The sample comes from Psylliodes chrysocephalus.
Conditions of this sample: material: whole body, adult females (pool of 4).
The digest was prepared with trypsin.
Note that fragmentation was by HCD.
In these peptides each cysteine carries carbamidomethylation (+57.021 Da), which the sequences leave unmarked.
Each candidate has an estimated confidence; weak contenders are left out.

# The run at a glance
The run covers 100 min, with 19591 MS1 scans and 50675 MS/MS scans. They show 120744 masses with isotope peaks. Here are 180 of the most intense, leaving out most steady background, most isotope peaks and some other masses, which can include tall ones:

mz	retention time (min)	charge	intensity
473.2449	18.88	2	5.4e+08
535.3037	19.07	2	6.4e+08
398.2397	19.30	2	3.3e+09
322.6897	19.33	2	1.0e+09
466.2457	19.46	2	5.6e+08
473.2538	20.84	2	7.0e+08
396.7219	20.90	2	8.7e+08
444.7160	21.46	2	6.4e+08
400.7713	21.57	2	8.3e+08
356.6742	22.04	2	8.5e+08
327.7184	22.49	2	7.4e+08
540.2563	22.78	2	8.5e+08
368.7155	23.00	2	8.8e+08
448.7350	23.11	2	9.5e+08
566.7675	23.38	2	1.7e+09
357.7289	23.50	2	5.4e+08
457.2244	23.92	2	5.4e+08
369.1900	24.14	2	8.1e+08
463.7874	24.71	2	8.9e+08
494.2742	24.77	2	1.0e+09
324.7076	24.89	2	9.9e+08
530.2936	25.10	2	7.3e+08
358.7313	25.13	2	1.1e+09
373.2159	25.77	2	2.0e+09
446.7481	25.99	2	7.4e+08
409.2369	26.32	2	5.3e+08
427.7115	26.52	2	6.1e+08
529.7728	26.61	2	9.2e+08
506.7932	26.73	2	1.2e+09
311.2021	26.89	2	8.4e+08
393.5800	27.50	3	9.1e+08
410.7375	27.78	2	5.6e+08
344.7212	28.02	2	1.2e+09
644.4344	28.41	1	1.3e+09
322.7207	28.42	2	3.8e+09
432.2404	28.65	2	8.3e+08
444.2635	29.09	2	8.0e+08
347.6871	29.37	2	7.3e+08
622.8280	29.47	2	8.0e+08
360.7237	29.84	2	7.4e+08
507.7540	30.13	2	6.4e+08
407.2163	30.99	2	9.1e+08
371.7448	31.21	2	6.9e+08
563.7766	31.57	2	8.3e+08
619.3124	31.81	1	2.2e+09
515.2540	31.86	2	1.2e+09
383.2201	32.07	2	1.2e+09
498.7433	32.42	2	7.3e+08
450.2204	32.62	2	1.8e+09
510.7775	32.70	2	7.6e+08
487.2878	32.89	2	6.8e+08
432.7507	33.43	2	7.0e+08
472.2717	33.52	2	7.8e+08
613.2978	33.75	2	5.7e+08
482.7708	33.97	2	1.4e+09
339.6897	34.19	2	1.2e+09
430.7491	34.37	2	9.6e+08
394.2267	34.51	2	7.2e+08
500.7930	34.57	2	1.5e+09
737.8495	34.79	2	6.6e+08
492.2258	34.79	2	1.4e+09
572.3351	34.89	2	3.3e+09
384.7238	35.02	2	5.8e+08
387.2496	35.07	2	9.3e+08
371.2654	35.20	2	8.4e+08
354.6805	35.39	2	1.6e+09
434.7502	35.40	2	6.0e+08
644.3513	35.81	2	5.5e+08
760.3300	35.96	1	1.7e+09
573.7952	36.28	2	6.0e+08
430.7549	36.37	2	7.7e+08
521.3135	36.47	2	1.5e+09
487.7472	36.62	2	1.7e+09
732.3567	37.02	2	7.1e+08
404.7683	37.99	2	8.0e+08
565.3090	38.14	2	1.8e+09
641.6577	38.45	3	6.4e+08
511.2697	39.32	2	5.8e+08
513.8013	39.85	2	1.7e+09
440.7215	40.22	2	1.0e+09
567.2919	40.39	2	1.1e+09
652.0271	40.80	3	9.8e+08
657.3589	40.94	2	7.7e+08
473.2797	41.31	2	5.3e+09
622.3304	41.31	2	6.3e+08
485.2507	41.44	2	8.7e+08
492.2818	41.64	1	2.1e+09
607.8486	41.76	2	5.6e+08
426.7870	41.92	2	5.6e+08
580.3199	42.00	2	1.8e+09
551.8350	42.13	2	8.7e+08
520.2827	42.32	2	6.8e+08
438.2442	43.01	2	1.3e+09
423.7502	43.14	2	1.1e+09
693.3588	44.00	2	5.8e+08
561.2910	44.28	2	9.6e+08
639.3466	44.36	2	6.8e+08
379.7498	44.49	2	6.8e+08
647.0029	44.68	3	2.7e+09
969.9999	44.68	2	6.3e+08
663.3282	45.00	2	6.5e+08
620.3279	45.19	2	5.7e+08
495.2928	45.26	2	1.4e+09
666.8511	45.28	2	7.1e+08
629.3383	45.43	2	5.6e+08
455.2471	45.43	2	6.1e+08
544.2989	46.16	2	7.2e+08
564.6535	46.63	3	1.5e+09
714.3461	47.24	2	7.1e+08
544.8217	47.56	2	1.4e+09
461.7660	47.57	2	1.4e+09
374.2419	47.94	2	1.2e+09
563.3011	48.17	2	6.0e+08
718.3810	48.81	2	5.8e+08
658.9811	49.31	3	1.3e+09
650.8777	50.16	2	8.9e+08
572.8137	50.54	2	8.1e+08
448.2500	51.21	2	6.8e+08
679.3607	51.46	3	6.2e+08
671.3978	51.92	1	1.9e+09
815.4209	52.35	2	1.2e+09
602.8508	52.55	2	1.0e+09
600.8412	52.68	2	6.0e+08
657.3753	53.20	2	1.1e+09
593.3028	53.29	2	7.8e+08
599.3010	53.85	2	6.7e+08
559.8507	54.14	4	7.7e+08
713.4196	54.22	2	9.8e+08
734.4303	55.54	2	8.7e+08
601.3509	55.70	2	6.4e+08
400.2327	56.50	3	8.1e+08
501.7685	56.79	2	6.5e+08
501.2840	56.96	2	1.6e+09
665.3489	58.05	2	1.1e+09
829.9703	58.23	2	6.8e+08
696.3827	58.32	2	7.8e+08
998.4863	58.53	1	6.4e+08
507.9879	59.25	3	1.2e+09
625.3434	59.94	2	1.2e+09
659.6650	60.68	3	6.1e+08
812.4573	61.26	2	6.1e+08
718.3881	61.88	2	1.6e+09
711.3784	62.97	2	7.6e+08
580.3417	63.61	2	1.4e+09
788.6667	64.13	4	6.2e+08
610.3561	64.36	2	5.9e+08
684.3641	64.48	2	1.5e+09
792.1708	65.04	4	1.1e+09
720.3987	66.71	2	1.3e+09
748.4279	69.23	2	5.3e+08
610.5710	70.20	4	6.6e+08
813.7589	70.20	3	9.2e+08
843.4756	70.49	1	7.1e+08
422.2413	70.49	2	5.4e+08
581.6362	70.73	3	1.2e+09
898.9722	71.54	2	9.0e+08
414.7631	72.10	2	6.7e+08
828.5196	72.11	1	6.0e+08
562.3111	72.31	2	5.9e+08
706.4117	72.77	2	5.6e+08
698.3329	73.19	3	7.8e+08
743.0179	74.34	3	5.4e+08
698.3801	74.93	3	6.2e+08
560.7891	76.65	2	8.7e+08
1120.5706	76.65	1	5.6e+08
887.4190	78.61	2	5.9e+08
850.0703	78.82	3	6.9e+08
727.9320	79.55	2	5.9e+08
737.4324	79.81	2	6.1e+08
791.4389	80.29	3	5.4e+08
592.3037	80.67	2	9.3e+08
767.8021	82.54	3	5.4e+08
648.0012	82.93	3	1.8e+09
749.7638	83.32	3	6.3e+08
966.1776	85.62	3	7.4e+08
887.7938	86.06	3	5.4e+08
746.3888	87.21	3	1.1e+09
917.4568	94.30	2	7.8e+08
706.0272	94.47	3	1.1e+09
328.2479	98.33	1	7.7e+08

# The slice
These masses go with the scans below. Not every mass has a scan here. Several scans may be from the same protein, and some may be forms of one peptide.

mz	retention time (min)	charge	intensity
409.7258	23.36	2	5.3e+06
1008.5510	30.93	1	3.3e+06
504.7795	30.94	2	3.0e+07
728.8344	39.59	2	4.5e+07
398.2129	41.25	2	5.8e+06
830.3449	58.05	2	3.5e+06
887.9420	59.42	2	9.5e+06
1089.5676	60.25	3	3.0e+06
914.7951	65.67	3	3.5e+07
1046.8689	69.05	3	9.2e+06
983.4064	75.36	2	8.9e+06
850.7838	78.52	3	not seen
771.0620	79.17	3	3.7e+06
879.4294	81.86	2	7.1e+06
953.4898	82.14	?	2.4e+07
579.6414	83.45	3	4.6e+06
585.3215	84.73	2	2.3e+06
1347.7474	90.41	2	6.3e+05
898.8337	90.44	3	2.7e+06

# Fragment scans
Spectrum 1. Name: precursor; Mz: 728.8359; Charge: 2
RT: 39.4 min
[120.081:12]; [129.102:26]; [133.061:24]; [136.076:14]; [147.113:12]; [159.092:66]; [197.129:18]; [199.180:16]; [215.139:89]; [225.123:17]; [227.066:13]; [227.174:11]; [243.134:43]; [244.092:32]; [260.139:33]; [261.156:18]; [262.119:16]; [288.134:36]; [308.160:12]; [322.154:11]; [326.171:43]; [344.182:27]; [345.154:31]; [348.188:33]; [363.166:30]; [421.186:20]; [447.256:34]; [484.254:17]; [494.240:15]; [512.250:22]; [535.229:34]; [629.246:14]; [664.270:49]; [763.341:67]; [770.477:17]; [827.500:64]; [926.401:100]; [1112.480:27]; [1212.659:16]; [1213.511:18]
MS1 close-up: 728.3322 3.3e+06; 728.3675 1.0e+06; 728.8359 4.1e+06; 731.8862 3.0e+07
Fragment annotation:
y1: 147.113
y2: 261.156
y3: 421.186
y4: 535.229
y5: 664.270
y6: 763.341
y7: 926.401
y8: 1112.480
b2: 243.134
b3: 344.182
y1-18: 129.102
b2-18: 225.123
b3-18: 326.171
b4-18: 512.250
a2: 215.139
internal EN: 244.092
internal TW-28: 260.139
internal TW: 288.134
immonium Y: 136.076
immonium W: 159.092
Ranking:
  ELTWYVENCNK as its M+1 isotope 0.99

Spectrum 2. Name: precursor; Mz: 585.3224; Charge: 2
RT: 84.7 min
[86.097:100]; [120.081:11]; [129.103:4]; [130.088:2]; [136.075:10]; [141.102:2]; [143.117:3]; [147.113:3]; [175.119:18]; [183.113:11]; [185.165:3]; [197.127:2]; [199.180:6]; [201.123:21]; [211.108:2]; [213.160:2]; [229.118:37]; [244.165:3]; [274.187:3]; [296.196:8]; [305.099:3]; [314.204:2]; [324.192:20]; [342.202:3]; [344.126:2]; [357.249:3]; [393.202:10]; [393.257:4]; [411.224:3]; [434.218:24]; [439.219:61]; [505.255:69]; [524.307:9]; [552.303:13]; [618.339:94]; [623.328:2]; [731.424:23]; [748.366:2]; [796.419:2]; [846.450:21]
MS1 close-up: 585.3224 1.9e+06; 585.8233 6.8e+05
Fragment annotation:
y1: 175.119
y2: 274.187
y3: 434.218
y4: 505.255
y5: 618.339
y6: 731.424
y7: 846.450
b2: 211.108
b3: 324.192
b4: 439.219
b5: 552.303
a2: 183.113
a3: 296.196
a4: 411.224
a5: 524.307
internal VL-28: 185.165
internal LD-28: 201.123
internal VL: 213.160
internal LD: 229.118
internal LDI: 342.202
immonium L/I: 86.097
Ranking:
  [Gln->pyro-Glu]-QVLDILACVR 0.99

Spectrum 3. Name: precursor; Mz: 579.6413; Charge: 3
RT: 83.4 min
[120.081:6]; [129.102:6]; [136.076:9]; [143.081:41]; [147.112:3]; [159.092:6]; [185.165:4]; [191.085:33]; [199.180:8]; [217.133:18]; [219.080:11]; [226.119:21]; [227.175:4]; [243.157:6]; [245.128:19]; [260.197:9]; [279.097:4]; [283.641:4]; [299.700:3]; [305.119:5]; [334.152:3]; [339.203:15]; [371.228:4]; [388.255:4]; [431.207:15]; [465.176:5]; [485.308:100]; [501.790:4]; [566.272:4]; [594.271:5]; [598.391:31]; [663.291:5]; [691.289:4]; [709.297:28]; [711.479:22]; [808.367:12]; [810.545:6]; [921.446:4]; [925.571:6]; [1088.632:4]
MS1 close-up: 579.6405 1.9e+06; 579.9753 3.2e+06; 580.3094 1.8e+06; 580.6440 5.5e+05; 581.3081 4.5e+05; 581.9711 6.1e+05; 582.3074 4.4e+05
Fragment annotation:
y1: 147.112
y2: 260.197
y3: 388.255
y4: 485.308
y4^2+: 243.157
y5: 598.391
y5^2+: 299.700
y6: 711.479
y7: 810.545
y8: 925.571
y9: 1088.632
b2: 219.080
y1-18: 129.102
y3-17: 371.228
a2: 191.085
internal II-28: 199.180
internal PF-28: 217.133
internal PQ: 226.119
internal II: 227.175
internal PF: 245.128
internal YD: 279.097
internal FW: 334.152
internal IPQ: 339.203
internal PFW: 431.207
internal WYD: 465.176
internal PFWY: 594.271
internal PFWYD: 709.297
internal PFWYDV: 808.367
immonium F: 120.081
immonium Y: 136.076
immonium W: 159.092
Ranking:
  SMPFWYDVIIPQLK 0.99

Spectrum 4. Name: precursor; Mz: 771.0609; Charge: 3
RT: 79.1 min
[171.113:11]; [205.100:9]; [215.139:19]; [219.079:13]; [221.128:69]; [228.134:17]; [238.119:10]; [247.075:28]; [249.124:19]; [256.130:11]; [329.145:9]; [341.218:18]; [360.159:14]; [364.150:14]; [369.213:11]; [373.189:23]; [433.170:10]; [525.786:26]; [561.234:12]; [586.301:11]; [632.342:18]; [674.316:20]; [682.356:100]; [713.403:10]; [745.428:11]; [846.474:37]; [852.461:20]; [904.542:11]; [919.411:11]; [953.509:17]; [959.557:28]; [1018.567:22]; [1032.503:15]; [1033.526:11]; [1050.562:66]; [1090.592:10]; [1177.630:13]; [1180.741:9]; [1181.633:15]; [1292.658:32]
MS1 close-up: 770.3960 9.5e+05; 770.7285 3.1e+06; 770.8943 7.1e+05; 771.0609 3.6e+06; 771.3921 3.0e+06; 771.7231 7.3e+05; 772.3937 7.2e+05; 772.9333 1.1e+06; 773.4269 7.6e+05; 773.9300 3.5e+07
Fragment annotation:
y5: 682.356
y7: 852.461
y8: 953.509
y9: 1050.562
y9^2+: 525.786
b4: 433.170
b5: 561.234
b6: 674.316
y9-17: 1033.526
a2: 205.100
internal PTG-18: 238.119
internal PTG: 256.130
internal AEQ: 329.145
internal LNL: 341.218
internal LPTG: 369.213
internal QIM: 373.189
Ranking:
  MTAEQIMNLNLPTGIPFQYK as its M+2 isotope 0.85
  another sequence or form 0.15

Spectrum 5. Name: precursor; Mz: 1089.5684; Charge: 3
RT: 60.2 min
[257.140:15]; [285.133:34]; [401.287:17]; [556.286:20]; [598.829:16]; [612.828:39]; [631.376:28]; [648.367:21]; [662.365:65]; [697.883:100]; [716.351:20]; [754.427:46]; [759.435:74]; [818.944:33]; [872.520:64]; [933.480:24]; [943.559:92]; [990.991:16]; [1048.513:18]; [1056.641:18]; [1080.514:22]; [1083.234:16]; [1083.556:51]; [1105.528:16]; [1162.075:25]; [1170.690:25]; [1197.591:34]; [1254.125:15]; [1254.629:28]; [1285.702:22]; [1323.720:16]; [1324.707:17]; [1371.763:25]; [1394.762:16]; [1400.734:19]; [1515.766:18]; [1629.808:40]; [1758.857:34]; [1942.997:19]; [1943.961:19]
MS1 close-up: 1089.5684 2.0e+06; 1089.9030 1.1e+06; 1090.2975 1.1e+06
Fragment annotation:
y3: 401.287
y5: 631.376
y6: 759.435
y7: 872.520
y8: 943.559
y9: 1056.641
y10: 1170.690
y11: 1285.702
y12: 1400.734
y13: 1515.766
y14: 1629.808
y15: 1758.857
b6: 716.351
b10^2+: 556.286
b11^2+: 612.828
b12: 1323.720
b12^2+: 662.365
b13: 1394.762
b13^2+: 697.883
b14^2+: 754.427
b15^2+: 818.944
b17^2+: 933.480
b18^2+: 990.991
b19^2+: 1048.513
b20^2+: 1105.528
b21^2+: 1162.075
b22^2+: 1197.591
b23^2+: 1254.125
parent-18^3+: 1083.234
parent-17^3+: 1083.556
b23^2+ M+1: 1254.629
Ranking:
  KACEARPGLQLVAIENDDDNLAIQTELIR as its M+1 isotope 0.99

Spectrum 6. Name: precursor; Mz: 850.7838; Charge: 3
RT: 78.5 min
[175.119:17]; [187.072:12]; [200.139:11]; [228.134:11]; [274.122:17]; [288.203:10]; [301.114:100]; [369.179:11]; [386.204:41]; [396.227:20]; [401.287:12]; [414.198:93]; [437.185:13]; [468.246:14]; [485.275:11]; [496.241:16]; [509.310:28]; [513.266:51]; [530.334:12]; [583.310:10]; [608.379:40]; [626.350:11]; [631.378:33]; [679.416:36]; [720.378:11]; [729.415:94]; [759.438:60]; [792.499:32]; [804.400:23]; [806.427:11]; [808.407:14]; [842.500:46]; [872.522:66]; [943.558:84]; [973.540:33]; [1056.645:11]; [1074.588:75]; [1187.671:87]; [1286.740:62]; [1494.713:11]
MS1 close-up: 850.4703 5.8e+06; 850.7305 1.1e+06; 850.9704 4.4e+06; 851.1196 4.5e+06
Fragment annotation:
y1: 175.119
y2: 288.203
y3: 401.287
y4: 530.334
y5: 631.378
y6: 759.438
y7: 872.522
y8: 943.558
y9: 1056.645
b4: 396.227
b5: 509.310
b6: 608.379
b7: 679.416
b8: 792.499
b14: 1494.713
internal DNLA: 414.198
Ranking:
  PGLQLVAIENDDDNLAIQTELIR 0.99

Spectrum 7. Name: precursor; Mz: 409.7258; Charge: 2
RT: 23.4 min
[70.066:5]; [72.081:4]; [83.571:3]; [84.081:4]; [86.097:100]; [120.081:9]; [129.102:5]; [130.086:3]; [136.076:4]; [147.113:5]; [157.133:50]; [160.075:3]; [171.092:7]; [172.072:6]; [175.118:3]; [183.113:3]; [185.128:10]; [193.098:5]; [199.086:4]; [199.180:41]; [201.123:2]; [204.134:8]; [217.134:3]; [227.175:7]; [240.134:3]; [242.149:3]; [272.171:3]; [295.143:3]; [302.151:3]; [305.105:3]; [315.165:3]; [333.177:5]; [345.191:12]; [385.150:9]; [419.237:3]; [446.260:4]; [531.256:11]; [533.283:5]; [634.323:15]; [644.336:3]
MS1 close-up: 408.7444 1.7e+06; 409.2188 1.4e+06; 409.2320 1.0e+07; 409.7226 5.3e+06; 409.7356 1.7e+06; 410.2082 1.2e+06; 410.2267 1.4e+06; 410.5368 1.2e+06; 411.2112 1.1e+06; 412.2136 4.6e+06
Fragment annotation:
y1: 147.113
y2: 204.134
y3: 333.177
y4: 446.260
y6: 634.323
b2: 185.128
b3: 242.149
y1-18: 129.102
y1-17: 130.086
y3-18: 315.165
a2: 157.133
internal LGM: 302.151
immonium K-17: 84.081
immonium L/I: 86.097
Ranking:
  ALGMIEGK 0.99

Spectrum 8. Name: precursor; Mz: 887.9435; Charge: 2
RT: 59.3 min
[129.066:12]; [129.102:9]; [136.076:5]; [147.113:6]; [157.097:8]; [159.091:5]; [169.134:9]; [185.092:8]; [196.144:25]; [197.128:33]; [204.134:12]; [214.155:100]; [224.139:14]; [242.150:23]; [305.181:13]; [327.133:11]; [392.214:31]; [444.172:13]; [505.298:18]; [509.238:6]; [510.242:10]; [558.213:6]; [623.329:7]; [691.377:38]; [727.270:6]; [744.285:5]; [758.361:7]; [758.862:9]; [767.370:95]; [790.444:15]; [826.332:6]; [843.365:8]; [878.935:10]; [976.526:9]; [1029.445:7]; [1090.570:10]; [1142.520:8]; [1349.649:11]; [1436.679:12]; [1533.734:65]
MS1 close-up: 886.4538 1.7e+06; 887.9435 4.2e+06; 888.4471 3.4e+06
Fragment annotation:
y1: 147.113
y2: 204.134
y3: 305.181
y4: 392.214
y5: 505.298
y6: 691.377
y7: 790.444
y8: 976.526
y9: 1090.570
y12: 1349.649
y13: 1436.679
y14: 1533.734
y14^2+: 767.370
b2: 242.150
y1-18: 129.102
y14-18^2+: 758.361
y14-17^2+: 758.862
b2-18: 224.139
a2: 214.155
parent-18^2+: 878.935
internal PS-28: 157.097
internal PS: 185.092
internal PSGSD: 444.172
internal PSGSDN: 558.213
immonium W: 159.091
Ranking:
  QIPSGSDNWVWLSTGK 0.99

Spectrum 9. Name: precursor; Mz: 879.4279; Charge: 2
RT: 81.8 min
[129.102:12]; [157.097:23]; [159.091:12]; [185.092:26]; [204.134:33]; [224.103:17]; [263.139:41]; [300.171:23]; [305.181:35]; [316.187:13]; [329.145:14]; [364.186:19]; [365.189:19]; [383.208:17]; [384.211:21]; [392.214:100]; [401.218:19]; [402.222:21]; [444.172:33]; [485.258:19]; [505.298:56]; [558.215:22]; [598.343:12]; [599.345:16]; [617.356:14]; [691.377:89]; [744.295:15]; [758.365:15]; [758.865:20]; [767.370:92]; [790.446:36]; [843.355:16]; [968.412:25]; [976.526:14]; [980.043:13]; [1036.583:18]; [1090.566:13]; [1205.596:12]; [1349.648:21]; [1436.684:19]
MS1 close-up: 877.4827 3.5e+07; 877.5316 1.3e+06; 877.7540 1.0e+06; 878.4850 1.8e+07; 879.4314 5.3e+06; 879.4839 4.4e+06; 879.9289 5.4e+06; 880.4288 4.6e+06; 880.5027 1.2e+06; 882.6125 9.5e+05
Against scan 8, this peptide measures about 17.03 Da lighter. The peaks in common include that scan's y5, y6, y7, y8, y9, y12, y13 and y14^2+.
Fragment annotation:
y2: 204.134
y3: 305.181
y4: 392.214
y5: 505.298
y6: 691.377
y7: 790.446
y8: 976.526
y9: 1090.566
y10: 1205.596
y12: 1349.648
y13: 1436.684
y14^2+: 767.370
b9: 968.412
y1-18: 129.102
y14-18^2+: 758.365
internal PS-28: 157.097
internal PS: 185.092
internal WL: 300.171
internal PSGS: 329.145
internal PSGSD: 444.172
internal PSGSDN: 558.215
immonium W: 159.091
y14-18^2+ M+1: 758.865
Ranking:
  [Gln->pyro-Glu]-QIPSGSDNWVWLSTGK 0.99

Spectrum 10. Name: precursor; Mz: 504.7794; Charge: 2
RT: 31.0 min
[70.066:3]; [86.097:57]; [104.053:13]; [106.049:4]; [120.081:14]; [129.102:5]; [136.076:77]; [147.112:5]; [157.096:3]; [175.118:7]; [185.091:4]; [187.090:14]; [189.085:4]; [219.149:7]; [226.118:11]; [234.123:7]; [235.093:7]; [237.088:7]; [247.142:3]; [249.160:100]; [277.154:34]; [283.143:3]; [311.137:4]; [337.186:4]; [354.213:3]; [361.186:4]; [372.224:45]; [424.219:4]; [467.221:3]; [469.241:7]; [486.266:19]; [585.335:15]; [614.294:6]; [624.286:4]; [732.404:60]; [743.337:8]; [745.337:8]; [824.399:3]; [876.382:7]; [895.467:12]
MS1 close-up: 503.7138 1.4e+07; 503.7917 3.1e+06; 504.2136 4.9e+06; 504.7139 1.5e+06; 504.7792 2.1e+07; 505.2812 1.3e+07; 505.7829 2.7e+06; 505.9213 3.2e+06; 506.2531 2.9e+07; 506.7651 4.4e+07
Fragment annotation:
y1: 147.112
y3: 372.224
y4: 486.266
y5: 585.335
y6: 732.404
y7: 895.467
b2: 277.154
b3: 424.219
y1-18: 129.102
y3-18: 354.213
y4-17: 469.241
a2: 249.160
internal FV-28: 219.149
internal PQ: 226.118
internal FV: 247.142
internal YF-28: 283.143
internal YF: 311.137
internal FVN: 361.186
immonium P: 70.066
immonium L/I: 86.097
immonium F: 120.081
immonium Y: 136.076
Ranking:
  LYFVNPQK 0.99

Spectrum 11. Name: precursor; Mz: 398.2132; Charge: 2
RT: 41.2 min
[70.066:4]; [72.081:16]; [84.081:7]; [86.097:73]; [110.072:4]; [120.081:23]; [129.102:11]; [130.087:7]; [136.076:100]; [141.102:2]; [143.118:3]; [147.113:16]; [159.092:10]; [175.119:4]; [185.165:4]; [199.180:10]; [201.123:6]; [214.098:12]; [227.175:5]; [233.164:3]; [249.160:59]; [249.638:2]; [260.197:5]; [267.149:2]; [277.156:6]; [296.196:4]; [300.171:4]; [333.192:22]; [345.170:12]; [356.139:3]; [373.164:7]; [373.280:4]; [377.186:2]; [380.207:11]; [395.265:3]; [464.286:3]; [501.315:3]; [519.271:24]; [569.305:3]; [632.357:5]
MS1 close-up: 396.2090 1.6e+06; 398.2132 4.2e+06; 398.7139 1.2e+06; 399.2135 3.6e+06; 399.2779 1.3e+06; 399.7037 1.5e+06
Fragment annotation: none
Ranking: no reliable match

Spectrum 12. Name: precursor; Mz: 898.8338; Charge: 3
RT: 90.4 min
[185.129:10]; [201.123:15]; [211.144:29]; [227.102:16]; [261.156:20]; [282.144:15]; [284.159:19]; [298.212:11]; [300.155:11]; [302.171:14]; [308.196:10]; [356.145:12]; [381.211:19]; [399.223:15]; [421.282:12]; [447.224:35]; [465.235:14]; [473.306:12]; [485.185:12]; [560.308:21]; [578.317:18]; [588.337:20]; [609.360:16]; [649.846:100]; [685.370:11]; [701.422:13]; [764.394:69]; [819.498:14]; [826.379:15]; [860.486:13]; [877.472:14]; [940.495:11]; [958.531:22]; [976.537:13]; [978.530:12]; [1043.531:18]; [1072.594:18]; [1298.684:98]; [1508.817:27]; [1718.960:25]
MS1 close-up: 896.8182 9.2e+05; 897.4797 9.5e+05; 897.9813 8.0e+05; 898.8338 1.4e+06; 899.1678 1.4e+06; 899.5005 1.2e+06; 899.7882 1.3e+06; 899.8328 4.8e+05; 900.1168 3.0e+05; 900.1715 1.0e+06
Fragment annotation:
y2: 261.156
y4: 473.306
y5: 588.337
y6: 701.422
y9: 1072.594
y11: 1298.684
y11^2+: 649.846
y13: 1508.817
y15: 1718.960
b2: 201.123
b3: 302.171
b4: 465.235
b5: 578.317
b8: 877.472
b9: 976.537
b3-18: 284.159
b4-18: 447.224
b5-18: 560.308
b9-18: 958.531
internal LP: 211.144
internal PE: 227.102
internal PTT-18: 282.144
internal PTT: 300.155
internal PLP: 308.196
internal PEE: 356.145
internal PTTV: 399.223
internal PLPI: 421.282
internal PEEE: 485.185
internal PTTVPL: 609.360
Ranking:
  SLTYLPTTVPLPIPEEELLDLVNK 0.99

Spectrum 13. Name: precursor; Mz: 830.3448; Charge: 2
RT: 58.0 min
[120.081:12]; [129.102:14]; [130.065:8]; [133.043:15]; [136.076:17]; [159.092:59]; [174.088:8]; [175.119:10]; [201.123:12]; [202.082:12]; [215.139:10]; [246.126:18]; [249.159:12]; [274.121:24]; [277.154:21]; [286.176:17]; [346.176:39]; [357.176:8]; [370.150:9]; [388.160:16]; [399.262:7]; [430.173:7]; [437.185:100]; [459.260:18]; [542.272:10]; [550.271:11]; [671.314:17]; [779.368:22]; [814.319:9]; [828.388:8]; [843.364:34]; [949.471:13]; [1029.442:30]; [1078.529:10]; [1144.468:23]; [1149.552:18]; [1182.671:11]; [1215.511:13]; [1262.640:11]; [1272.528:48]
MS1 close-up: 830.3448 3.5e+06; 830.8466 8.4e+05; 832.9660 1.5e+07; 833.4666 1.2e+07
Fragment annotation:
y1: 175.119
y4: 542.272
y5: 671.314
y7: 843.364
y8: 1029.442
y9: 1144.468
y10: 1215.511
y11: 1272.528
b2: 202.082
b3: 388.160
b3-18: 370.150
a2: 174.088
internal WGAD: 430.173
immonium F: 120.081
immonium Y: 136.076
immonium W: 159.092
Ranking:
  NSWGADWGDEGYFR 0.75
  another sequence or form 0.25

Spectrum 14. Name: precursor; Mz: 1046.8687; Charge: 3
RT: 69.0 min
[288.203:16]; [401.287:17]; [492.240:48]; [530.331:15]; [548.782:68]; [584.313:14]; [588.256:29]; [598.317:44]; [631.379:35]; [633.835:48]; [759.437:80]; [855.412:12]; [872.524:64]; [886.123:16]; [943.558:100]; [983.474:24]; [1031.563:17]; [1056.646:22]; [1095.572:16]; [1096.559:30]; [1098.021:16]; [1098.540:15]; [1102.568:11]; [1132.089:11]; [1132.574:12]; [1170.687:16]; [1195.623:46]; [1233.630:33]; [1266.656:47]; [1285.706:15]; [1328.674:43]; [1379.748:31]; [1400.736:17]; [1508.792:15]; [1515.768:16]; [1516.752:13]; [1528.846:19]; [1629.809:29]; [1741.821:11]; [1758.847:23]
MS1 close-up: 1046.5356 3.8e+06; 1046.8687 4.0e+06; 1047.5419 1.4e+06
Fragment annotation:
y2: 288.203
y3: 401.287
y4: 530.331
y5: 631.379
y6: 759.437
y7: 872.524
y8: 943.558
y9: 1056.646
y10: 1170.687
y11: 1285.706
y12: 1400.736
y13: 1515.768
y14: 1629.809
y15: 1758.847
b5: 588.256
b8: 855.412
b9: 983.474
b9^2+: 492.240
b10: 1096.559
b10^2+: 548.782
b11: 1195.623
b11^2+: 598.317
b12: 1266.656
b12^2+: 633.835
b13: 1379.748
b14: 1508.792
b20^2+: 1098.021
y15-17: 1741.821
Ranking:
  ACEARPGLQLVAIENDDDNLAIQTELIR as its M+1 isotope 0.99

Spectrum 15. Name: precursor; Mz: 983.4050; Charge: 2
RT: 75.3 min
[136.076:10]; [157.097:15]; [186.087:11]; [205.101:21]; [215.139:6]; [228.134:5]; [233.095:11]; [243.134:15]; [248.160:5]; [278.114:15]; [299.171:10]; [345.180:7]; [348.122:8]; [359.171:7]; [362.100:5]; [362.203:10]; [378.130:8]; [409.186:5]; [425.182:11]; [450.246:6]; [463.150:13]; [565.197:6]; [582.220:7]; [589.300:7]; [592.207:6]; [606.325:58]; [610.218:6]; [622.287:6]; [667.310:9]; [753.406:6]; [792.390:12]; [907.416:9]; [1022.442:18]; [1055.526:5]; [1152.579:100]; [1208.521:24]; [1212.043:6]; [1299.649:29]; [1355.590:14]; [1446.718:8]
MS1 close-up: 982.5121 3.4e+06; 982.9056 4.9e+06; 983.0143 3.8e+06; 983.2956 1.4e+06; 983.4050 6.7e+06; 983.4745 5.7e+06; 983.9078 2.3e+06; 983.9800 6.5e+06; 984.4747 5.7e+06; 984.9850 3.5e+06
Fragment annotation:
y2: 248.160
y3: 362.203
y5: 606.325
y7: 792.390
y8: 907.416
y9: 1022.442
y10: 1208.521
y11: 1355.590
b2: 233.095
b3: 348.122
b4: 463.150
b5: 610.218
y3-17: 345.180
y5-17: 589.300
b5-18: 592.207
a2: 205.101
a5: 582.220
internal PFN: 359.171
internal MDD: 362.100
internal DDF: 378.130
Ranking:
  TMDDFFWDDGEPFNTK as its M+1 isotope 0.99

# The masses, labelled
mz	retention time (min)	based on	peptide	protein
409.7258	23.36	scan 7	ALGMIEGK	C-type lectin domain-containing protein (A0A9P0CTI3)
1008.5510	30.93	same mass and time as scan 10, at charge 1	LYFVNPQK	C-type lectin domain-containing protein (A0A9P0CTI3)
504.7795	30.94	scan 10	LYFVNPQK	C-type lectin domain-containing protein (A0A9P0CTI3)
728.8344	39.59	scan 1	ELTWYVENCNK as its M+1 isotope	C-type lectin domain-containing protein (A0A9P0CTI3)
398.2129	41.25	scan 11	no label	-
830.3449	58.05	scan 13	NSWGADWGDEGYFR (uncertain)	-
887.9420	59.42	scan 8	QIPSGSDNWVWLSTGK	C-type lectin domain-containing protein (A0A9P0CTI3)
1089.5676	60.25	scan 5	KACEARPGLQLVAIENDDDNLAIQTELIR as its M+1 isotope	C-type lectin domain-containing protein (A0A9P0CTI3)
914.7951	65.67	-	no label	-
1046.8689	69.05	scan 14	ACEARPGLQLVAIENDDDNLAIQTELIR as its M+1 isotope	C-type lectin domain-containing protein (A0A9P0CTI3)
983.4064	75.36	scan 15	TMDDFFWDDGEPFNTK as its M+1 isotope	C-type lectin domain-containing protein (A0A9P0CTI3)
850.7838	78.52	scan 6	PGLQLVAIENDDDNLAIQTELIR	C-type lectin domain-containing protein (A0A9P0CTI3)
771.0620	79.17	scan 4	MTAEQIMNLNLPTGIPFQYK as its M+2 isotope	Phosphoglycerate mutase (A0A9P0D8Z8)
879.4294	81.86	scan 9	[Gln->pyro-Glu]-QIPSGSDNWVWLSTGK	C-type lectin domain-containing protein (A0A9P0CTI3)
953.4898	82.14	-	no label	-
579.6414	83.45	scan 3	SMPFWYDVIIPQLK	Phosphoglycerate mutase (A0A9P0D8Z8)
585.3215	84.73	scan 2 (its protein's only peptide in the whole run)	[Gln->pyro-Glu]-QVLDILACVR	Deoxyribonuclease TATDN1 (A0A9P0GG41) (rests on one peptide)
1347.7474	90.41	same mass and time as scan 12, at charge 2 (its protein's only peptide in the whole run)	SLTYLPTTVPLPIPEEELLDLVNK	Glutathione synthetase (A0A9P0CU74) (rests on one peptide)
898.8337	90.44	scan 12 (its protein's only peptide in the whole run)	SLTYLPTTVPLPIPEEELLDLVNK	Glutathione synthetase (A0A9P0CU74) (rests on one peptide)

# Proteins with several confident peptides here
- Scans 1, 5, 6, 7, 8, 9, 10, 14 and 15: 8 peptides of C-type lectin domain-containing protein (PSYICH_LOCUS8948, A0A9P0CTI3). These scans cover residues 36-43, 51-79, 95-126 and 132-150 of its 161 residues.
- Scans 3 and 4: 2 peptides of Phosphoglycerate mutase (PSYICH_LOCUS14035, A0A9P0D8Z8). These scans cover residues 180-193 and 217-236 of its 270 residues.